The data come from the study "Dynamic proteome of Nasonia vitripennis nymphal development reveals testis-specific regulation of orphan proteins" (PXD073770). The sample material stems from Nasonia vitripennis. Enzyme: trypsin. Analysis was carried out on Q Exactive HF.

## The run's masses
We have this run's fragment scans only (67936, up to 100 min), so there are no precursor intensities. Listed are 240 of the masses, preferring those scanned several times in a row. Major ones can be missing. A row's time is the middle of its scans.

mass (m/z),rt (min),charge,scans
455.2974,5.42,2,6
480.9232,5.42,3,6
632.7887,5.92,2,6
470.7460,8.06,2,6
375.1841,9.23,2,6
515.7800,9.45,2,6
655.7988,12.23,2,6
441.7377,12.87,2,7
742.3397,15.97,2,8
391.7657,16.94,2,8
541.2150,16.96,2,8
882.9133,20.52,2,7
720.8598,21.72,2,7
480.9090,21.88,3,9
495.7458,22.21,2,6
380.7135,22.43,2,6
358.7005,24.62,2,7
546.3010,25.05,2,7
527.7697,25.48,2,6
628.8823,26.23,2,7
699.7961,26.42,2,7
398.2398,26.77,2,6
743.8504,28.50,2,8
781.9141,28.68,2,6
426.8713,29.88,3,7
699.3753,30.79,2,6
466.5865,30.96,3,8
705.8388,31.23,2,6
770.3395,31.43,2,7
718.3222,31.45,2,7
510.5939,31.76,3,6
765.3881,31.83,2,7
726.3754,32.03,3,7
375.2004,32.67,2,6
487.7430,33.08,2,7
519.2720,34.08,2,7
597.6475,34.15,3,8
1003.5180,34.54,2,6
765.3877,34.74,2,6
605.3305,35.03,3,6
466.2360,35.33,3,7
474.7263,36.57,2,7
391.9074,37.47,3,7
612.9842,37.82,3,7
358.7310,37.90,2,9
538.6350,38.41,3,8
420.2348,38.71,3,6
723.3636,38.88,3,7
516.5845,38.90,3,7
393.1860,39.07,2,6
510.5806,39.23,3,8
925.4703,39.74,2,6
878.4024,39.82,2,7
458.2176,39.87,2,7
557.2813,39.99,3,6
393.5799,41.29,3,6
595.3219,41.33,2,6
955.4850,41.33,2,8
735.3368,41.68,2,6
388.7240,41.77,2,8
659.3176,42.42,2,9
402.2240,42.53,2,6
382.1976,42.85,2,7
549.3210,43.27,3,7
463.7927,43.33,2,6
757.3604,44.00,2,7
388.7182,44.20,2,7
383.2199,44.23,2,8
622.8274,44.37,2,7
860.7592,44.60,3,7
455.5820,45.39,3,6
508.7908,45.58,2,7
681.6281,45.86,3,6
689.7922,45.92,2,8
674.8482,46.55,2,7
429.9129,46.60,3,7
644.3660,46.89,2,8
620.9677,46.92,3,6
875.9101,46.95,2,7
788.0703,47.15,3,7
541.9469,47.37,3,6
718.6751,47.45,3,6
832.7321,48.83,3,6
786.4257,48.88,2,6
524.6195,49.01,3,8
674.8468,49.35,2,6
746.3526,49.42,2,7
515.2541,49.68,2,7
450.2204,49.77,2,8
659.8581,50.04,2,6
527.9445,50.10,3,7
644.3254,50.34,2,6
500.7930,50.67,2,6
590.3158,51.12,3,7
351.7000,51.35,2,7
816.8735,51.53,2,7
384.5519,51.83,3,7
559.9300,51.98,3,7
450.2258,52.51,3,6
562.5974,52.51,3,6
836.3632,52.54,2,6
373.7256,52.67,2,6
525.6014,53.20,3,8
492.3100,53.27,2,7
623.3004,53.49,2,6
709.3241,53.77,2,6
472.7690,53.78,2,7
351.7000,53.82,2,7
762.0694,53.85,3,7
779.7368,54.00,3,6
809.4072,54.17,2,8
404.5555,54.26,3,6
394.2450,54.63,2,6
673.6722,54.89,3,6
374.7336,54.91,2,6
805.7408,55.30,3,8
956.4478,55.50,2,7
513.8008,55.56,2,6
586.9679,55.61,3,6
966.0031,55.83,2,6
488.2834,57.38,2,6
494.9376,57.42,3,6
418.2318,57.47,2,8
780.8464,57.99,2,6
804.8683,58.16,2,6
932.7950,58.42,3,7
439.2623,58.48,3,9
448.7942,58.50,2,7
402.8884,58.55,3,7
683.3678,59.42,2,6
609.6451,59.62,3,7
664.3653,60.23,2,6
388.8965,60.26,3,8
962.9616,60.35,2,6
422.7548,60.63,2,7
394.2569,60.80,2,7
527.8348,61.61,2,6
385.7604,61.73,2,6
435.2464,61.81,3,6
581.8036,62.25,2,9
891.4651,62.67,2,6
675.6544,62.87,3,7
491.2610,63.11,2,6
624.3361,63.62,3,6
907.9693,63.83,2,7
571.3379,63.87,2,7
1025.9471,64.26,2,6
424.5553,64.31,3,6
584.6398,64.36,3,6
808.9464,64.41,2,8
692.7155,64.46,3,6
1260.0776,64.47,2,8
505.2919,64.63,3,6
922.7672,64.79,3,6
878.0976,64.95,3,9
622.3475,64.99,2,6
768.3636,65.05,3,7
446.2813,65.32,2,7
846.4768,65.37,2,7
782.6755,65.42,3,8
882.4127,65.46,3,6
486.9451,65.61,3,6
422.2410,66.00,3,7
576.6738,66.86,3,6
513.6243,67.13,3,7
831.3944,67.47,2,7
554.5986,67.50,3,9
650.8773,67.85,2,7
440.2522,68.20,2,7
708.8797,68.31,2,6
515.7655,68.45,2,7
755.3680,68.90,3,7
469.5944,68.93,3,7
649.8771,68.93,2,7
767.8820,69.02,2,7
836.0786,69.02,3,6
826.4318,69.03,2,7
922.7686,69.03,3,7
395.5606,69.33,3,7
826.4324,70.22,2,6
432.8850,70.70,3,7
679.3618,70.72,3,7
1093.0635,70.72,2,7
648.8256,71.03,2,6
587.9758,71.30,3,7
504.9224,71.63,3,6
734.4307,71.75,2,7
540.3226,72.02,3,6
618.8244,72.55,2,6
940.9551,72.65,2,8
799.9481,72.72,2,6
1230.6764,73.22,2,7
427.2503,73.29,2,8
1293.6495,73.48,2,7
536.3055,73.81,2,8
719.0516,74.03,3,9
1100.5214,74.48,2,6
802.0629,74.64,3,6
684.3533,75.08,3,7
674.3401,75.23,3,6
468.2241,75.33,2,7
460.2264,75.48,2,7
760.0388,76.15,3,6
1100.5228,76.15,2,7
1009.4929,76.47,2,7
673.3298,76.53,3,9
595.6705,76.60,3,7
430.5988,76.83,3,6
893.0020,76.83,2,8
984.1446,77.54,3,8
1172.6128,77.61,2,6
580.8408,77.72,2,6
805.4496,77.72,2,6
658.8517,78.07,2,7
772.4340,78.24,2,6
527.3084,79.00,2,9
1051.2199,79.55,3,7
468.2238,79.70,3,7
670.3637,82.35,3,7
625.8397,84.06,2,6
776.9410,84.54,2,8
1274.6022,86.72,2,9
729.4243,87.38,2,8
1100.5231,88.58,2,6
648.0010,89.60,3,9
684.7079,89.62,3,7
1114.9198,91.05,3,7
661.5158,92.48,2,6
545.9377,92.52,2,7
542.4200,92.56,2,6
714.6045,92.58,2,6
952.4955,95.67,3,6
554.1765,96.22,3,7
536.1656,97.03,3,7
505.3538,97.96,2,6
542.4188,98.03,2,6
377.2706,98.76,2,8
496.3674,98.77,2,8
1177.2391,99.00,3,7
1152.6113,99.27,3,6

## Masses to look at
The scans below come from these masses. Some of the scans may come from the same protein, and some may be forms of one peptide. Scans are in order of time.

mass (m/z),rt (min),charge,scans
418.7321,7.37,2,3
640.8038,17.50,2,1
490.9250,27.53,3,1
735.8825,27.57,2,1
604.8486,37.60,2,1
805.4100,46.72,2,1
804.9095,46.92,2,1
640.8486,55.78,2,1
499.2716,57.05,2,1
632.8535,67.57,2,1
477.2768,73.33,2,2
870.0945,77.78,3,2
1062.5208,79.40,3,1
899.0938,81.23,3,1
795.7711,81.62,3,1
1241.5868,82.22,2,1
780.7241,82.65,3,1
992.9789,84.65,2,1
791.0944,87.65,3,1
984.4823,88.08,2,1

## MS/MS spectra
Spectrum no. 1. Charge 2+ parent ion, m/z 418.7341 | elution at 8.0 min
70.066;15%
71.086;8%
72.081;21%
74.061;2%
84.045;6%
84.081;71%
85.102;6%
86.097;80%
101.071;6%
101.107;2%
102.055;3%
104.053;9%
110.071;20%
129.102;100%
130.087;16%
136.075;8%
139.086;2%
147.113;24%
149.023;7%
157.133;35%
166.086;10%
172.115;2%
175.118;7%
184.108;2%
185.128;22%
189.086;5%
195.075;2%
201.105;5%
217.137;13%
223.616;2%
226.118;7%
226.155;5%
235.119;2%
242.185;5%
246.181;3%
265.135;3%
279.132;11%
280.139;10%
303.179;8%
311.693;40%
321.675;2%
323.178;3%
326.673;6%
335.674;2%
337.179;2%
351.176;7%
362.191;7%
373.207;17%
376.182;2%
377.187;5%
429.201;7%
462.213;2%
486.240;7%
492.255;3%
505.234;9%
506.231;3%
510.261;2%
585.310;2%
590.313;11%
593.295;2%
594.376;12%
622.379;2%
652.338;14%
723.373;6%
Peptide matches:
- LAAAHPEK (very strong)
Protein: Very long-chain fatty acid transport protein (100119540, A0A7M7H2M5)
Labelled peaks: 147.113 y1; 373.207 y3; 510.261 y4; 652.338 y6; 326.673 y6^2; 723.373 y7; 362.191 y7^2; 185.128 b2; 129.102 y1-H2O; 130.087 y1-NH3; 492.255 y4-H2O; 157.133 a2; 280.139 int AAH; 351.176 int AAAH; 70.066 immonium P; 84.045 immonium E-H2O; 84.081 immonium K-NH3; 86.097 immonium L/I; 101.107 immonium K; 102.055 immonium E; 110.071 immonium H

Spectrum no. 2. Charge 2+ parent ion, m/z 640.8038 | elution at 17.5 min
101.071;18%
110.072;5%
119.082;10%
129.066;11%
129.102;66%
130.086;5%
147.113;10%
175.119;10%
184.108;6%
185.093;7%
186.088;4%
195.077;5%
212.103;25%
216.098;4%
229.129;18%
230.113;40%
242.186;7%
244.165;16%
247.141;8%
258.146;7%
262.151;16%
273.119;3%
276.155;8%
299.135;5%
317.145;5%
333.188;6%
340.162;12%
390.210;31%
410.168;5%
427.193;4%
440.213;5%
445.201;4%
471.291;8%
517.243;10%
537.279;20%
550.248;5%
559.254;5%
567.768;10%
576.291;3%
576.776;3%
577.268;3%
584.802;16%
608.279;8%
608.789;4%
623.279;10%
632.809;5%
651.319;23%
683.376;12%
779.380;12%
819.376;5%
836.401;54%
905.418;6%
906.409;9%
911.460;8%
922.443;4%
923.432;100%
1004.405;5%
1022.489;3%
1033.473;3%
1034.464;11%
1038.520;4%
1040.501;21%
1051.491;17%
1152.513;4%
Peptide matches:
- GATQSGQNFGASR (very strong)
Protein: Transgelin (A0A7M7ISE7)
Labelled peaks: 175.119 y1; 262.151 y2; 333.188 y3; 390.210 y4; 537.279 y5; 651.319 y6; 779.380 y7; 836.401 y8; 923.432 y9; 1051.491 y10; 576.776 y11^2; 129.066 b2; 230.113 b3; 445.201 b5; 819.376 y8-NH3; 905.418 y9-H2O; 906.409 y9-NH3; 1033.473 y10-H2O; 1034.464 y10-NH3; 517.243 y10-H2O^2; 567.768 y11-H2O^2; 212.103 b3-H2O; 340.162 b4-H2O; 427.193 b5-H2O; 101.071 a2; 186.088 int GQ; 216.098 int QS; 273.119 int QSG; 299.135 int TQS-H2O; 317.145 int TQS
Apparently also in the isolation window: IKENNPDLNPK [z=2] - 147.113 y1; 242.186 b2; 244.165 y2; 471.291 y4; 683.376 y6; 911.460 y8; 1038.520 b9; 1040.501 y9

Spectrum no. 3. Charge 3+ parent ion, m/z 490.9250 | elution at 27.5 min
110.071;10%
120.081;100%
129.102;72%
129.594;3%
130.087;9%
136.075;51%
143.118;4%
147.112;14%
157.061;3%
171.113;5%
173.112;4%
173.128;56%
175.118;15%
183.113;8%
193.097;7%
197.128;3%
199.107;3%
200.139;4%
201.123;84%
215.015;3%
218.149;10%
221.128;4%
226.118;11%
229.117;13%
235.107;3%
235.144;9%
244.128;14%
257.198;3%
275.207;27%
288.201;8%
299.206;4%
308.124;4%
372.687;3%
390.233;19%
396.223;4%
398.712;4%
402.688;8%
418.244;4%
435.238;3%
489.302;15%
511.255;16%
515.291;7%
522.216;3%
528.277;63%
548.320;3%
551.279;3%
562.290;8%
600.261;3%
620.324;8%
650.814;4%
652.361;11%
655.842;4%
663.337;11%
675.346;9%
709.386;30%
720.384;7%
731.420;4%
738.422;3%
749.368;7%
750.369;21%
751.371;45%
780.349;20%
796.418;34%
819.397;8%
Peptide matches:
- KAVNDFSGYVDKK (very strong)
Protein: Very long-chain fatty acid transport protein (100119540, A0A7M7H2M5)
Labelled peaks: 147.112 y1; 275.207 y2; 390.233 y3; 489.302 y4; 652.361 y5; 709.386 y6; 796.418 y7; 398.712 y7^2; 200.139 b2; 299.206 b3; 528.277 b5; 675.346 b6; 819.397 b8; 129.102 y1-H2O; 130.087 y1-NH3; 257.198 y2-H2O; 129.594 y2-NH3^2; 183.113 b2-NH3; 396.223 b4-NH3; 511.255 b5-NH3; 372.687 b7-H2O^2; 143.118 int AV-CO; 171.113 int AV; 235.107 int FS; 244.128 int DK; 308.124 int SGY; 120.081 immonium F; 136.075 immonium Y

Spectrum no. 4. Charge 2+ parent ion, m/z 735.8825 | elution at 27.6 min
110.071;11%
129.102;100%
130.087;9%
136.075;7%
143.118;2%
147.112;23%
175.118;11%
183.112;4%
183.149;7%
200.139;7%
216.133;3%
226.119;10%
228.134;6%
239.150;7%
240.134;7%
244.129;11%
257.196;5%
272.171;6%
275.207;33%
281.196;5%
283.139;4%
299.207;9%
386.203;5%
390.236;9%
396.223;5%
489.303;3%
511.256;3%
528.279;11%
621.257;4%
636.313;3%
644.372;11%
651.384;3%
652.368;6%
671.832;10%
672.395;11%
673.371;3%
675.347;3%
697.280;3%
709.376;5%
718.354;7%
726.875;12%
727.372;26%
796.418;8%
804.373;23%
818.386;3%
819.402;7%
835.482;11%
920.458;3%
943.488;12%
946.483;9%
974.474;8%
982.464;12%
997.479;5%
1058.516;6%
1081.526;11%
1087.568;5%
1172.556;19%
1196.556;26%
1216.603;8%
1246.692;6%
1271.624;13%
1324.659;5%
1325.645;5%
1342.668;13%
The same neutral mass as scan 3, in a different charge state and at about the same time. Recurring here: scan 3's b8, y1, y2, y3, y4, y5, y6 and y7.
Peptide matches:
- KAVNDFSGYVDKK (very strong)
Protein: Very long-chain fatty acid transport protein (100119540, A0A7M7H2M5)
Labelled peaks: 147.112 y1; 275.207 y2; 390.236 y3; 489.303 y4; 652.368 y5; 709.376 y6; 796.418 y7; 943.488 y8; 1058.516 y9; 1172.556 y10; 1271.624 y11; 636.313 y11^2; 1342.668 y12; 671.832 y12^2; 200.139 b2; 299.207 b3; 528.279 b5; 675.347 b6; 819.402 b8; 982.464 b9; 1081.526 b10; 1196.556 b11; 1324.659 b12; 129.102 y1-H2O; 130.087 y1-NH3; 257.196 y2-H2O; 1325.645 y12-NH3; 183.112 b2-NH3; 281.196 b3-H2O; 396.223 b4-NH3; 511.256 b5-NH3; 726.875 prec-H2O^2; 727.372 prec-NH3^2; 216.133 int DK-CO; 244.129 int DK; 136.075 immonium Y
Apparently also in the isolation window: QKELGLPTSDEQK [z=2] - 386.203 b3; 804.373 y7; 974.474 y9; 1087.568 y10; 1216.603 y11

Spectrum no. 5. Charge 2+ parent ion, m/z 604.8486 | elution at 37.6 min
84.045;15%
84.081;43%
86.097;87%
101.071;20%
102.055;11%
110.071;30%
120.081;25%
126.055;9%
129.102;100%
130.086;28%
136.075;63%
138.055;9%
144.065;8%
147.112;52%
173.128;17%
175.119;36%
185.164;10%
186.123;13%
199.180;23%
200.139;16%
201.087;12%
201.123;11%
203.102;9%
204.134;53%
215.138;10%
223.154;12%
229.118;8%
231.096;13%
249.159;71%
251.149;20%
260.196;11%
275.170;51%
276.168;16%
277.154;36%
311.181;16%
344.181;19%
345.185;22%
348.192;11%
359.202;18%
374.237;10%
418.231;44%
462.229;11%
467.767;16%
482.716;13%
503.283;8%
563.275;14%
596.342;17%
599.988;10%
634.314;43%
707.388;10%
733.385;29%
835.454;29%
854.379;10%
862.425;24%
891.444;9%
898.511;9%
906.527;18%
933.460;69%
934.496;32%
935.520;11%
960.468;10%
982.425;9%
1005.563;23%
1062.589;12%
Peptide matches:
- PGRPLWQVAGK (very strong)
Protein: Transgelin (A0A7M7ISE7)
Labelled peaks: 147.112 y1; 204.134 y2; 275.170 y3; 374.237 y4; 898.511 y8; 311.181 b3; 835.454 b7; 418.231 b7^2; 467.767 b8^2; 1005.563 b9; 503.283 b9^2; 1062.589 b10; 129.102 y1-H2O; 130.086 y1-NH3; 186.123 y2-H2O; 84.045 immonium Q-NH3; 84.081 immonium K-NH3; 86.097 immonium L/I; 101.071 immonium Q
Apparently also in the isolation window: YLAEVATGETR [z=2] - 175.119 y1; 276.168 y2; 277.154 b2; 348.192 b3; 462.229 y4; 563.275 y5; 634.314 y6; 733.385 y7; 862.425 y8; 933.460 y9

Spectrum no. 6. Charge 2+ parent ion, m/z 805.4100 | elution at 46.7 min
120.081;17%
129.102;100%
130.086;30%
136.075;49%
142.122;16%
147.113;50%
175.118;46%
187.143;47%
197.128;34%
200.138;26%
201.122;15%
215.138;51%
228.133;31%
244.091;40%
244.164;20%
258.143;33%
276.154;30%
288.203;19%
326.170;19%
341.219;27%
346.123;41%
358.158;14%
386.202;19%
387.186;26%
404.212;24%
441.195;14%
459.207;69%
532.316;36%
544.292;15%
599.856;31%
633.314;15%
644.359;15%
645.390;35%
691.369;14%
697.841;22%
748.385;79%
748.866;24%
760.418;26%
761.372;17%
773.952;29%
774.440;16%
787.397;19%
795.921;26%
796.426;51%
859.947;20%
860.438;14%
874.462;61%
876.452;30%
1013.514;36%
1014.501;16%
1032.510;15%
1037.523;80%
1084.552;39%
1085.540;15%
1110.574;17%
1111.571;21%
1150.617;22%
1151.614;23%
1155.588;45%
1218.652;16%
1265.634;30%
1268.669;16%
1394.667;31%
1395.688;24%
Peptide matches:
- LTEDLYNDIKQEK selected as M+1 (very strong)
Protein: Very long-chain fatty acid transport protein (100119540, A0A7M7H2M5)
Labelled peaks: 147.113 y1; 276.154 y2; 404.212 y3; 645.390 y5; 760.418 y6; 874.462 y7; 1037.523 y8; 1265.634 y10; 633.314 y10^2; 1394.667 y11; 697.841 y11^2; 215.138 b2; 459.207 b4; 129.102 y1-H2O; 130.086 y1-NH3; 258.143 y2-H2O; 386.202 y3-H2O; 387.186 y3-NH3; 197.128 b2-H2O; 326.170 b3-H2O; 441.195 b4-H2O; 187.143 a2; 346.123 int TED; 358.158 int EDL; 136.075 immonium Y

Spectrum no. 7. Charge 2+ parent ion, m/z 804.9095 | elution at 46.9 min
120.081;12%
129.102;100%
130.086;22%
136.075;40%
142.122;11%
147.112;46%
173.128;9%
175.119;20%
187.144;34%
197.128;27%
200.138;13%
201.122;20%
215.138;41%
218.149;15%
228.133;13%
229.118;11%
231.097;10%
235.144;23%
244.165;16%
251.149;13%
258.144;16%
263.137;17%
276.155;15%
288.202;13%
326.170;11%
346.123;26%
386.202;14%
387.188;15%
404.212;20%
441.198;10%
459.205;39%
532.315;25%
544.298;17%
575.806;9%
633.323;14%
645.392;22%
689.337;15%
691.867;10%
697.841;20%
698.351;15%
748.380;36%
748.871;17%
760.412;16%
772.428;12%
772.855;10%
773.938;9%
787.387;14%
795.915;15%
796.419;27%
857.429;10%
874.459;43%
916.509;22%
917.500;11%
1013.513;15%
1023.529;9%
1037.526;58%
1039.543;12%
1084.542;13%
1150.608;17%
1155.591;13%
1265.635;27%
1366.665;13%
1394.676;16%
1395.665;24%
Peptide matches:
- LTEDLYNDIKQEK (very strong)
Protein: Very long-chain fatty acid transport protein (100119540, A0A7M7H2M5)
Labelled peaks: 147.112 y1; 276.155 y2; 404.212 y3; 532.315 y4; 645.392 y5; 760.412 y6; 874.459 y7; 1037.526 y8; 1150.608 y9; 575.806 y9^2; 1265.635 y10; 633.323 y10^2; 1394.676 y11; 697.841 y11^2; 215.138 b2; 459.205 b4; 129.102 y1-H2O; 130.086 y1-NH3; 258.144 y2-H2O; 386.202 y3-H2O; 387.188 y3-NH3; 857.429 y7-NH3; 689.337 y11-NH3^2; 197.128 b2-H2O; 326.170 b3-H2O; 441.198 b4-H2O; 187.144 a2; 201.122 int DL-CO; 229.118 int DL; 231.097 int TE; 346.123 int TED; 136.075 immonium Y

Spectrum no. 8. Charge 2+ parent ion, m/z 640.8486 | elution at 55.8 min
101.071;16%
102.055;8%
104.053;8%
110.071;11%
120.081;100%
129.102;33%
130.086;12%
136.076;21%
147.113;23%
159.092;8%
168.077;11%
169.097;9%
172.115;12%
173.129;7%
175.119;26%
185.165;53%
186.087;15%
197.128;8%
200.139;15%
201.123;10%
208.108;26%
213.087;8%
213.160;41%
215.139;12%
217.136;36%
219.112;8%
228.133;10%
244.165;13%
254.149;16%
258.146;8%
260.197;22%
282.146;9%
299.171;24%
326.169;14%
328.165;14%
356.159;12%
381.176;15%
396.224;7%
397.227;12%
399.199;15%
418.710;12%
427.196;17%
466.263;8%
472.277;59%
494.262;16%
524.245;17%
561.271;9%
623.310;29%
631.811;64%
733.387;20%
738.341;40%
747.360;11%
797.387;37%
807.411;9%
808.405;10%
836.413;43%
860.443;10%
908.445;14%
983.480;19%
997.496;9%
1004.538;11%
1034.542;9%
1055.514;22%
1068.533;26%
Peptide matches:
- VLASLPM[+15.9949]TGTFK (strong)
Protein: Very long-chain fatty acid transport protein (100119540, A0A7M7H2M5)
Labelled peaks: 147.113 y1; 797.387 y7; 399.199 y7^2; 997.496 y9; 1068.533 y10; 213.160 b2; 129.102 y1-H2O; 130.086 y1-NH3; 733.387 y7-CH4SO; 1004.538 y10-CH4SO; 185.165 a2; 104.053 immonium M; 120.081 immonium F
Apparently also in the isolation window: QPFAVDVGYER [z=2] - 175.119 y1; 524.245 y4; 623.310 y5; 738.341 y6; 908.445 y8; 1055.514 y9

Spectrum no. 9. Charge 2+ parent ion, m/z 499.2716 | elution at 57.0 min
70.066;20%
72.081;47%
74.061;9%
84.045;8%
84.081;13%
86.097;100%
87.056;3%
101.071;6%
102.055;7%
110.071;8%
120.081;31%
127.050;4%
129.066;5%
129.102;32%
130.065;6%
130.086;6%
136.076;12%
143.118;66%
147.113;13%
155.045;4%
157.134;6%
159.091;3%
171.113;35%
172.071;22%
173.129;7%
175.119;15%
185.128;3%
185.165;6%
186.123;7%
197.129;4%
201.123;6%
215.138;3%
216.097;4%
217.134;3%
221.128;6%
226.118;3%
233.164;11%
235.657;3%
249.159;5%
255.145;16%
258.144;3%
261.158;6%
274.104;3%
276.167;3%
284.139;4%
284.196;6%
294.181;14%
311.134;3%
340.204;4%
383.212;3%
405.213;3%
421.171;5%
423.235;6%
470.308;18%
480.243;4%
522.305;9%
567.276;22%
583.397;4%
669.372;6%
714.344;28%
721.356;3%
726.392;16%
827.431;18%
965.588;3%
Peptide matches:
- AVIFSGEFK (very strong)
Protein: Very long-chain fatty acid transport protein (100119540, A0A7M7H2M5)
Labelled peaks: 147.113 y1; 294.181 y2; 480.243 y4; 567.276 y5; 284.139 y5^2; 714.344 y6; 827.431 y7; 171.113 b2; 284.196 b3; 129.102 y1-H2O; 130.086 y1-NH3; 405.213 y3-H2O; 143.118 a2; 233.164 int IF-CO; 261.158 int IF; 274.104 int SGE; 421.171 int FSGE; 72.081 immonium V; 84.045 immonium E-H2O; 84.081 immonium K-NH3; 86.097 immonium L/I; 102.055 immonium E; 120.081 immonium F

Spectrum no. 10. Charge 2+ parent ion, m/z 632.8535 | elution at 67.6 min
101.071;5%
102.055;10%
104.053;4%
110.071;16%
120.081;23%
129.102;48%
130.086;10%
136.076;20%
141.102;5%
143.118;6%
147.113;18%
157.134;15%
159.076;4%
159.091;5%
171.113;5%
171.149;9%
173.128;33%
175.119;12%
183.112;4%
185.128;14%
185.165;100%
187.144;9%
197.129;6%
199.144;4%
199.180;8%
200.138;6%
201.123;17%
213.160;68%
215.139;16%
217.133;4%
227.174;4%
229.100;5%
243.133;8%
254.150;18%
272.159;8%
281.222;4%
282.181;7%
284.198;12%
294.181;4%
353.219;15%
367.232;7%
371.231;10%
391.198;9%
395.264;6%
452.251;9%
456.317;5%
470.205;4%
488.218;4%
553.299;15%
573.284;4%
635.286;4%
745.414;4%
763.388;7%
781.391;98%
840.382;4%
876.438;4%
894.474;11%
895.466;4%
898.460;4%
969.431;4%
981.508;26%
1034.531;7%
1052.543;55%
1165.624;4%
Against scan 8, this peptide measures about 15.99 Da lighter. Recurring here: scan 8's b2 and y1. Shifted by that mass, divided by the ion's charge: that scan's y7 to 781.391, y7^2 to 391.198, y9 to 981.508, y10 to 1052.543.
Peptide matches:
- VLASLPMTGTFK (very strong)
Protein: Very long-chain fatty acid transport protein (100119540, A0A7M7H2M5)
Labelled peaks: 147.113 y1; 294.181 y2; 452.251 y4; 553.299 y5; 781.391 y7; 391.198 y7^2; 894.474 y8; 981.508 y9; 1052.543 y10; 1165.624 y11; 213.160 b2; 284.198 b3; 371.231 b4; 129.102 y1-H2O; 130.086 y1-NH3; 763.388 y7-H2O; 1034.531 y10-H2O; 353.219 b4-H2O; 185.165 a2; 157.134 int LA-CO; 159.076 int AS; 173.128 int SL-CO; 183.112 int SL-H2O; 185.128 int LA; 201.123 int SL; 229.100 int PM; 254.150 int LAS-H2O; 272.159 int LAS; 488.218 int PMTGT; 635.286 int PMTGTF; 104.053 immonium M; 120.081 immonium F

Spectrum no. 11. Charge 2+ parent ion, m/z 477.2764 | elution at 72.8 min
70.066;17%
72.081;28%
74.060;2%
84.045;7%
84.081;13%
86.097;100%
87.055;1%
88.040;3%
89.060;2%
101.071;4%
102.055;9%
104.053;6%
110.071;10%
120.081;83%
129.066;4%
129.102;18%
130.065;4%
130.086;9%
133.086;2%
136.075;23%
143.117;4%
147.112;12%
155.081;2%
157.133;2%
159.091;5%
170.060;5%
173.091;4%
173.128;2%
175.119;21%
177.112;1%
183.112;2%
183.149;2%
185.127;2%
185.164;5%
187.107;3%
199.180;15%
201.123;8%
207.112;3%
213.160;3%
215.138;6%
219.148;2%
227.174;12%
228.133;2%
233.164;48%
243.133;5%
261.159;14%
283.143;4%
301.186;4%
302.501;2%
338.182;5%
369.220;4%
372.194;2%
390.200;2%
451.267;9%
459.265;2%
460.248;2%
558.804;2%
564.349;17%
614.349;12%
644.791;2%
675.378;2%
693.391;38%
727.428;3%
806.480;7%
Peptide matches:
- FLEILYR (very strong)
Protein: Very long-chain fatty acid transport protein (100119540, A0A7M7H2M5)
Labelled peaks: 175.119 y1; 338.182 y2; 451.267 y3; 564.349 y4; 693.391 y5; 806.480 y6; 261.159 b2; 390.200 b3; 675.378 y5-H2O; 372.194 b3-H2O; 233.164 a2; 199.180 int IL-CO; 215.138 int LE-CO; 227.174 int IL; 243.133 int LE; 84.045 immonium E-H2O; 86.097 immonium L/I; 102.055 immonium E; 120.081 immonium F; 136.075 immonium Y

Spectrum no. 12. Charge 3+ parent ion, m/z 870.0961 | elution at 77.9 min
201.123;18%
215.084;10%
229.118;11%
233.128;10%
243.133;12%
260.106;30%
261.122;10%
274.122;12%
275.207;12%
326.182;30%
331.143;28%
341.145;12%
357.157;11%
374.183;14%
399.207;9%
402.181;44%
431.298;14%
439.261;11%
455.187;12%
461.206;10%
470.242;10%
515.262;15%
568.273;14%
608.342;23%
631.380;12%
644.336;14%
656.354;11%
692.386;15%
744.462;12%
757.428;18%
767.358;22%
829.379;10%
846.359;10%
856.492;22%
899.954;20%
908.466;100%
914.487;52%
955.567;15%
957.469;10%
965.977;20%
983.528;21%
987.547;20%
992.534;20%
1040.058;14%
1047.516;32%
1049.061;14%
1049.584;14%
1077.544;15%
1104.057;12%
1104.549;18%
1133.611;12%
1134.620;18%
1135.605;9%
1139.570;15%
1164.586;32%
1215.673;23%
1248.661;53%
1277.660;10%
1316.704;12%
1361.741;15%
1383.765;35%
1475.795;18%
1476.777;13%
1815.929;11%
Peptide matches:
- AGMAAIYDPDQNINFNELAEGVKK (very strong)
Protein: Very long-chain fatty acid transport protein (100119540, A0A7M7H2M5)
Labelled peaks: 275.207 y2; 431.298 y4; 631.380 y6; 744.462 y7; 987.547 y9; 1134.620 y10; 1248.661 y11; 1361.741 y12; 1475.795 y13; 1815.929 y16; 908.466 y16^2; 965.977 y17^2; 1047.516 y18^2; 1104.057 y19^2; 1139.570 y20^2; 260.106 b3; 331.143 b4; 402.181 b5; 515.262 b6; 899.954 y16-NH3^2; 957.469 y17-NH3^2; 374.183 a5; 243.133 int EL; 274.122 int MAA; 341.145 int PDQ; 455.187 int PDQN; 568.273 int PDQNI; 1104.549 y19^2 iso1

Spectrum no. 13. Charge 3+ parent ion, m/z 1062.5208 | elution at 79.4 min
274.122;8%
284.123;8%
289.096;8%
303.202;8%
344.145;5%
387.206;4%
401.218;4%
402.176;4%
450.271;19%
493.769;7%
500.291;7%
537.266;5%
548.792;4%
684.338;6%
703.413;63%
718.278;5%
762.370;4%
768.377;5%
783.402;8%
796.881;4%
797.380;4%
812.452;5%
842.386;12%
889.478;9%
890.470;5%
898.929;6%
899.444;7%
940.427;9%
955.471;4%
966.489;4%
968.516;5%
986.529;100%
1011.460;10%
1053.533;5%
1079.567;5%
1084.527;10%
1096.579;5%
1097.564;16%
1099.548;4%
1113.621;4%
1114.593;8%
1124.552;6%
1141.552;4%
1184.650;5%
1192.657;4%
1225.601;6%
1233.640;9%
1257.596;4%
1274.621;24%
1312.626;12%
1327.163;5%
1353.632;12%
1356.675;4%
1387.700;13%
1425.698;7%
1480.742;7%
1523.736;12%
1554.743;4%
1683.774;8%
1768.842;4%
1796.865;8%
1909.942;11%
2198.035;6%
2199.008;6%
Peptide matches:
- VDESTGEPIRGPDGLC[+57.0215]ILC[+57.0215]QPGEPGVFVGK selected as M+2 (very strong)
Protein: Very long-chain fatty acid transport protein (100119540, A0A7M7H2M5)
Labelled peaks: 303.202 y3; 450.271 y4; 703.413 y7; 889.478 y9; 986.529 y10; 493.769 y10^2; 1114.593 y11; 1274.621 y12; 1387.700 y13; 1233.640 y23^2; 344.145 b3; 1084.527 b10; 1141.552 b11; 1353.632 b13; 1523.736 b15; 762.370 b15^2; 1683.774 b16; 842.386 b16^2; 1796.865 b17; 898.929 b17^2; 1909.942 b18; 955.471 b18^2; 2198.035 b20; 968.516 y10-H2O; 1096.579 y11-H2O; 1097.564 y11-NH3; 548.792 y11-H2O^2; 1257.596 y12-NH3; 274.122 int LC[+57.0215]; 284.123 int GEP; 289.096 int C[+57.0215]Q; 387.206 int LC[+57.0215]I; 401.218 int PGVF; 500.291 int LC[+57.0215]IL; 537.266 int PGEPGV

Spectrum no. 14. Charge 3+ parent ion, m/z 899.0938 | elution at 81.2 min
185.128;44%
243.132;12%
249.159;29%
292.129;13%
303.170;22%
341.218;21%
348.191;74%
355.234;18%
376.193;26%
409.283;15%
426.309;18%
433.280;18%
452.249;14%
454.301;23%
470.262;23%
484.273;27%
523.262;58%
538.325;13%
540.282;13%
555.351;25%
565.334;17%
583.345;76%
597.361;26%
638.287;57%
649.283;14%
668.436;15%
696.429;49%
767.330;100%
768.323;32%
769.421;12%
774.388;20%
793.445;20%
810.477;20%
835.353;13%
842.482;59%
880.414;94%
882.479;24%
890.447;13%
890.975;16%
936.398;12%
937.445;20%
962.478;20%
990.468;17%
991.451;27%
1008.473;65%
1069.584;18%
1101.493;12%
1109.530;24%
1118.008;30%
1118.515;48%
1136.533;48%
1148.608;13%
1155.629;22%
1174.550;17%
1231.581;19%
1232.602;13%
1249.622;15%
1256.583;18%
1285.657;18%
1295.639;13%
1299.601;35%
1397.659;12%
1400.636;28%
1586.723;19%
Peptide matches:
- IAYIFEDKEWTYQQLEDFSNR (very strong)
Protein: Very long-chain fatty acid transport protein (100119540, A0A7M7H2M5)
Labelled peaks: 376.193 y3; 523.262 y4; 638.287 y5; 767.330 y6; 880.414 y7; 1008.473 y8; 1136.533 y9; 1299.601 y10; 1400.636 y11; 1586.723 y12; 1118.008 y17^2; 1174.550 y18^2; 185.128 b2; 348.191 b3; 1295.639 b10; 990.468 y8-H2O; 991.451 y8-NH3; 1118.515 y9-H2O; 243.132 int LE; 292.129 int YQ

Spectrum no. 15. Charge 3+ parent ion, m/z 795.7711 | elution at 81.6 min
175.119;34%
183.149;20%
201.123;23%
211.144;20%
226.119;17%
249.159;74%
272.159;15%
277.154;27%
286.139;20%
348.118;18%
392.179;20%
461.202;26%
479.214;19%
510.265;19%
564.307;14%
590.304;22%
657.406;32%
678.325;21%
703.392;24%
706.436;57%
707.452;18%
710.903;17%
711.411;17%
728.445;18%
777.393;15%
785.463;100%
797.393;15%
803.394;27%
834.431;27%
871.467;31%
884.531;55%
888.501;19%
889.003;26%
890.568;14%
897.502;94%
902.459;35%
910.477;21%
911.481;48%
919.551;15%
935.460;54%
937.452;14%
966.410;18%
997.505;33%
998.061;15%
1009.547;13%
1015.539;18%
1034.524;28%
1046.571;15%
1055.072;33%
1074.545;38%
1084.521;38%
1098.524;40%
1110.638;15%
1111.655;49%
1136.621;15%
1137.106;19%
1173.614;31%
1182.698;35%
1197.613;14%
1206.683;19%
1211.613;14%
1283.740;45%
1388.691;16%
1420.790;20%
Peptide matches:
- IYDSLPLYHTAGGIVGAGQALLR (very strong)
Protein: Very long-chain fatty acid transport protein (100119540, A0A7M7H2M5)
Labelled peaks: 175.119 y1; 657.406 y6; 728.445 y7; 785.463 y8; 884.531 y9; 1111.655 y12; 1182.698 y13; 1283.740 y14; 1420.790 y15; 710.903 y15^2; 897.502 y18^2; 1055.072 y21^2; 1136.621 y22^2; 277.154 b2; 392.179 b3; 479.214 b4; 1388.691 b13; 711.411 y7-NH3; 888.501 y18-H2O^2; 889.003 y18-NH3^2; 1046.571 y21-NH3^2; 461.202 b4-H2O; 249.159 a2; 183.149 int LP-CO; 201.123 int SL; 211.144 int LP

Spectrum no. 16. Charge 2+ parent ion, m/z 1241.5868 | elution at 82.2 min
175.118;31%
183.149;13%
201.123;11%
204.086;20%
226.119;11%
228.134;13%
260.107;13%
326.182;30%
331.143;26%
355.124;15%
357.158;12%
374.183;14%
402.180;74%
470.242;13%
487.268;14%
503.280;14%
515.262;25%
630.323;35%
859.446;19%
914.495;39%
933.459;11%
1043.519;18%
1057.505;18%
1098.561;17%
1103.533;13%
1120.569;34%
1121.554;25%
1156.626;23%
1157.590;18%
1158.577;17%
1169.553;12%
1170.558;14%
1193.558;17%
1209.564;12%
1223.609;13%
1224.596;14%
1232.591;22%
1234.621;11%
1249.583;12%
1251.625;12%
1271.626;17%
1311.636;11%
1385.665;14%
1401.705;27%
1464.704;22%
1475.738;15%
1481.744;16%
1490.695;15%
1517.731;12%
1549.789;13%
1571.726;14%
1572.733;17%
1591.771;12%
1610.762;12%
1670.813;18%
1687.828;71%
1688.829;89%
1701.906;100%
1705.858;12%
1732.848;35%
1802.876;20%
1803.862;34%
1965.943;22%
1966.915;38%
Peptide matches:
- AGMAAIYDPDQNIN[+0.9840]FNELAEGVK selected as M+1 (weak)
- AGMAAIYDPDQN[+0.9840]INFNELAEGVK selected as M+1 (very weak)
- AGMAAIYDPDQ[+0.9840]NINFNELAEGVK selected as M+1 (very weak)
Protein: Very long-chain fatty acid transport protein (100119540, A0A7M7H2M5)
Labelled peaks for the first candidate: 503.280 y5; 859.446 y8; 1121.554 y10; 1234.621 y11; 1591.771 y14; 1688.829 y15; 1803.862 y16; 1966.915 y17; 260.107 b3; 331.143 b4; 402.180 b5; 515.262 b6; 1103.533 y10-H2O; 1670.813 y15-H2O; 374.183 a5; 487.268 a6; 1232.591 prec-NH3^2

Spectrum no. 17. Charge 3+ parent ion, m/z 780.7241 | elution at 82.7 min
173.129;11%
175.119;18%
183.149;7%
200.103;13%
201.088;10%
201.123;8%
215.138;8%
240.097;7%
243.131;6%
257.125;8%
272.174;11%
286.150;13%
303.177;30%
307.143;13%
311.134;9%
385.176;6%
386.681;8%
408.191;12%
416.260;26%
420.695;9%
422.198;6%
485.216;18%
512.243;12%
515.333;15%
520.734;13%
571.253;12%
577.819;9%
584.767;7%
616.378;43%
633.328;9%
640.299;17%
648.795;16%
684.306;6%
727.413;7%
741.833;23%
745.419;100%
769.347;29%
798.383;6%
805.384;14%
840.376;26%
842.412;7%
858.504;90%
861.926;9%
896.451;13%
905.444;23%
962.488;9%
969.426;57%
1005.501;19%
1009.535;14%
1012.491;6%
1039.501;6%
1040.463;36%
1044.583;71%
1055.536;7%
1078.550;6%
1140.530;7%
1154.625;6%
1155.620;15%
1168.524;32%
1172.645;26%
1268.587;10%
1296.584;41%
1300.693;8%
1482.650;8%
Peptide matches:
- REPEQEAEAQQWIETVIGAR (very strong)
Protein: Transgelin (A0A7M7ISE7)
Labelled peaks: 175.119 y1; 303.177 y3; 416.260 y4; 515.333 y5; 616.378 y6; 745.419 y7; 858.504 y8; 1044.583 y9; 1172.645 y10; 1300.693 y11; 286.150 b2; 512.243 b4; 640.299 b5; 769.347 b6; 385.176 b6^2; 840.376 b7; 420.695 b7^2; 969.426 b8; 485.216 b8^2; 1040.463 b9; 520.734 b9^2; 1168.524 b10; 584.767 b10^2; 1296.584 b11; 648.795 b11^2; 1482.650 b12; 741.833 b12^2; 798.383 b13^2; 727.413 y7-H2O; 1154.625 y10-H2O; 1155.620 y10-NH3; 577.819 y10-H2O^2; 842.412 y15-NH3^2; 1039.501 b18-NH3^2; 1140.530 a10; 1268.587 a11; 173.129 int TV-CO; 200.103 int AQ; 201.088 int EA; 201.123 int TV; 257.125 int QQ

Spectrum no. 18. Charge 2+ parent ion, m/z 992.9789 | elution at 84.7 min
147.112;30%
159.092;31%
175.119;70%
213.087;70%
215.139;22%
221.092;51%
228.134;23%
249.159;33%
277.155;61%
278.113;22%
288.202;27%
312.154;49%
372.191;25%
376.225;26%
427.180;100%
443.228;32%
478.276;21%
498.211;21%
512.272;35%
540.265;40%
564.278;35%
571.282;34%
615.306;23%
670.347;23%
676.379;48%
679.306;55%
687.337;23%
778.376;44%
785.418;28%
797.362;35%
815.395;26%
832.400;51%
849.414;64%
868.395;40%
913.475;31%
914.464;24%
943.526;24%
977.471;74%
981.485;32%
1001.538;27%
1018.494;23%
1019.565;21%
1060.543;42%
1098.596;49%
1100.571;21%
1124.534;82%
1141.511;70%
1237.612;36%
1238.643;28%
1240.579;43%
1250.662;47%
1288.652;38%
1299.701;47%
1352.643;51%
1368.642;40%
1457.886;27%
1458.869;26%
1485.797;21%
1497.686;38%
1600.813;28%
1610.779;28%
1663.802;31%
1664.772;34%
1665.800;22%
Peptide matches:
- YGVPDVDLFQAVDLM[+15.9949]ER selected as M+2 (very strong)
Protein: Transgelin (A0A7M7ISE7)
Labelled peaks: 175.119 y1; 564.278 y4; 679.306 y5; 778.376 y6; 849.414 y7; 977.471 y8; 1124.534 y9; 1237.612 y10; 1352.643 y11; 1663.802 y14; 832.400 y14^2; 221.092 b2; 615.306 y5-CH4SO; 785.418 y7-CH4SO; 913.475 y8-CH4SO; 1060.543 y9-CH4SO; 1288.652 y11-CH4SO; 312.154 int VPD; 427.180 int PDVD; 540.265 int PDVDL; 687.337 int PDVDLF

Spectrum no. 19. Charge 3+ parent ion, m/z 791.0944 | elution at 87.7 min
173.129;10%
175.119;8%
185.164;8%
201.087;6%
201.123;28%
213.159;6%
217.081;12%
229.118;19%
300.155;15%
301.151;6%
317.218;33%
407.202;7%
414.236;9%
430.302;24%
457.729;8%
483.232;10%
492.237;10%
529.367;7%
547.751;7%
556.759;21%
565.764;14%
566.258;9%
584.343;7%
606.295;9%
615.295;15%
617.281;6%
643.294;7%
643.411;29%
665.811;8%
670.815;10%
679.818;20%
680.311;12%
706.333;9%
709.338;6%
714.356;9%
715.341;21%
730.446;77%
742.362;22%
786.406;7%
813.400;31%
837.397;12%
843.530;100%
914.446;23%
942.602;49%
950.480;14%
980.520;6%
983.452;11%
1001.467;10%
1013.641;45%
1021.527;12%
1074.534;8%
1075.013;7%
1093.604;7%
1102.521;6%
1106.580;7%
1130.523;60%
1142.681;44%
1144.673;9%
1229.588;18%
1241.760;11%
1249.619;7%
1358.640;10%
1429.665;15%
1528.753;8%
Peptide matches:
- WRGENVATSEVEAVISNVIGLK (very strong)
Protein: Very long-chain fatty acid transport protein (100119540, A0A7M7H2M5)
Labelled peaks: 317.218 y3; 430.302 y4; 529.367 y5; 643.411 y6; 730.446 y7; 843.530 y8; 942.602 y9; 1013.641 y10; 1142.681 y11; 1241.760 y12; 643.294 b5; 742.362 b6; 813.400 b7; 407.202 b7^2; 914.446 b8; 457.729 b8^2; 1001.467 b9; 1130.523 b10; 565.764 b10^2; 1229.588 b11; 615.295 b11^2; 1358.640 b12; 679.818 b12^2; 1429.665 b13; 715.341 b13^2; 1528.753 b14; 983.452 b9-H2O; 492.237 b9-H2O^2; 556.759 b10-H2O^2; 606.295 b11-H2O^2; 670.815 b12-H2O^2; 706.333 b13-H2O^2; 1102.521 a10; 173.129 int IS-CO; 185.164 int VI-CO; 201.087 int EA; 201.123 int IS; 213.159 int VI; 217.081 int SE; 229.118 int EV; 300.155 int VEA; 301.151 int SNV; 414.236 int VISN

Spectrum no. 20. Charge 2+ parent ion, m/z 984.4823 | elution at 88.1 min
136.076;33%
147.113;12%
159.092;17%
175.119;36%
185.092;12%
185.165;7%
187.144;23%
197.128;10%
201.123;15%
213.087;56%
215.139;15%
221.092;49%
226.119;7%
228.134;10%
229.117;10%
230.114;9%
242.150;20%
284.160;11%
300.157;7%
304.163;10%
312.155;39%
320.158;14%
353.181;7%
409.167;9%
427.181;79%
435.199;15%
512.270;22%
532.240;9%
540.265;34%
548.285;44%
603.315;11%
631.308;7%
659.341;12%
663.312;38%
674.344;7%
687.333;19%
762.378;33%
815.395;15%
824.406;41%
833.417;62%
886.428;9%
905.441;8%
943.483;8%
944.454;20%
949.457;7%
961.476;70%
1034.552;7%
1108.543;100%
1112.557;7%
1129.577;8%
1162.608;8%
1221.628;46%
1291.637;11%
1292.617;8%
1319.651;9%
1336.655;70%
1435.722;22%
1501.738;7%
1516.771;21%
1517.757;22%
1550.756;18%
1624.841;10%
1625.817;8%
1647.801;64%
Peptide matches:
- YGVPDVDLFQAVDLMER selected as M+1 (very strong)
Protein: Transgelin (A0A7M7ISE7)
Labelled peaks: 175.119 y1; 304.163 y2; 435.199 y3; 548.285 y4; 663.312 y5; 762.378 y6; 833.417 y7; 961.476 y8; 1108.543 y9; 1221.628 y10; 1336.655 y11; 1435.722 y12; 1550.756 y13; 1647.801 y14; 824.406 y14^2; 221.092 b2; 320.158 b3; 532.240 b5; 631.308 b6; 944.454 y8-NH3; 603.315 a6; 185.092 int PD-CO; 197.128 int VP; 201.123 int DL-CO; 213.087 int PD; 229.117 int DL; 312.155 int VPD; 427.181 int PDVD; 540.265 int PDVDL; 687.333 int PDVDLF; 136.076 immonium Y

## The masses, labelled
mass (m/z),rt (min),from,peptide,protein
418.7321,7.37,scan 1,LAAAHPEK,Very long-chain fatty acid transport protein (A0A7M7H2M5)
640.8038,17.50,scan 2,GATQSGQNFGASR,Transgelin (A0A7M7ISE7)
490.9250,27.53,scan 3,KAVNDFSGYVDKK,Very long-chain fatty acid transport protein (A0A7M7H2M5)
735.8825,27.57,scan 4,KAVNDFSGYVDKK,Very long-chain fatty acid transport protein (A0A7M7H2M5)
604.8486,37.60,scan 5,PGRPLWQVAGK,Transgelin (A0A7M7ISE7)
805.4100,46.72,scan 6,LTEDLYNDIKQEK selected as M+1,Very long-chain fatty acid transport protein (A0A7M7H2M5)
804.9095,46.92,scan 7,LTEDLYNDIKQEK,Very long-chain fatty acid transport protein (A0A7M7H2M5)
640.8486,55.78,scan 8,VLASLPM[+15.9949]TGTFK,Very long-chain fatty acid transport protein (A0A7M7H2M5)
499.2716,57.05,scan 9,AVIFSGEFK,Very long-chain fatty acid transport protein (A0A7M7H2M5)
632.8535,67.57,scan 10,VLASLPMTGTFK,Very long-chain fatty acid transport protein (A0A7M7H2M5)
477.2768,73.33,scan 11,FLEILYR,Very long-chain fatty acid transport protein (A0A7M7H2M5)
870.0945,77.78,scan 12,AGMAAIYDPDQNINFNELAEGVKK,Very long-chain fatty acid transport protein (A0A7M7H2M5)
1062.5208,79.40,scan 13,VDESTGEPIRGPDGLC[+57.0215]ILC[+57.0215]QPGEPGVFVGK selected as M+2,Very long-chain fatty acid transport protein (A0A7M7H2M5)
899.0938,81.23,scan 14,IAYIFEDKEWTYQQLEDFSNR,Very long-chain fatty acid transport protein (A0A7M7H2M5)
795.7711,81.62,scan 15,IYDSLPLYHTAGGIVGAGQALLR,Very long-chain fatty acid transport protein (A0A7M7H2M5)
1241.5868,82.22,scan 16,AGMAAIYDPDQNIN[+0.9840]FNELAEGVK selected as M+1 (uncertain),Very long-chain fatty acid transport protein (A0A7M7H2M5)
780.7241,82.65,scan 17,REPEQEAEAQQWIETVIGAR,Transgelin (A0A7M7ISE7)
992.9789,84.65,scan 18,YGVPDVDLFQAVDLM[+15.9949]ER selected as M+2,Transgelin (A0A7M7ISE7)
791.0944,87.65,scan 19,WRGENVATSEVEAVISNVIGLK,Very long-chain fatty acid transport protein (A0A7M7H2M5)
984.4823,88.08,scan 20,YGVPDVDLFQAVDLMER selected as M+1,Transgelin (A0A7M7ISE7)

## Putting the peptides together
- Scans 1, 3, 4, 6, 7, 8, 9, 10, 11, 12, 13, 14, 15, 16 and 19: 12 peptides of Very long-chain fatty acid transport protein (100119540, A0A7M7H2M5). These scans cover residues 29-35, 71-99, 162-170, 269-291, 408-437, 442-454, 498-519, 535-558, 571-582 and 614-626 of its 629 residues.
- Scans 2, 5, 17, 18 and 20: 4 peptides of Transgelin (A0A7M7ISE7). These scans cover residues 2-32, 87-103 and 164-176 of its 182 residues.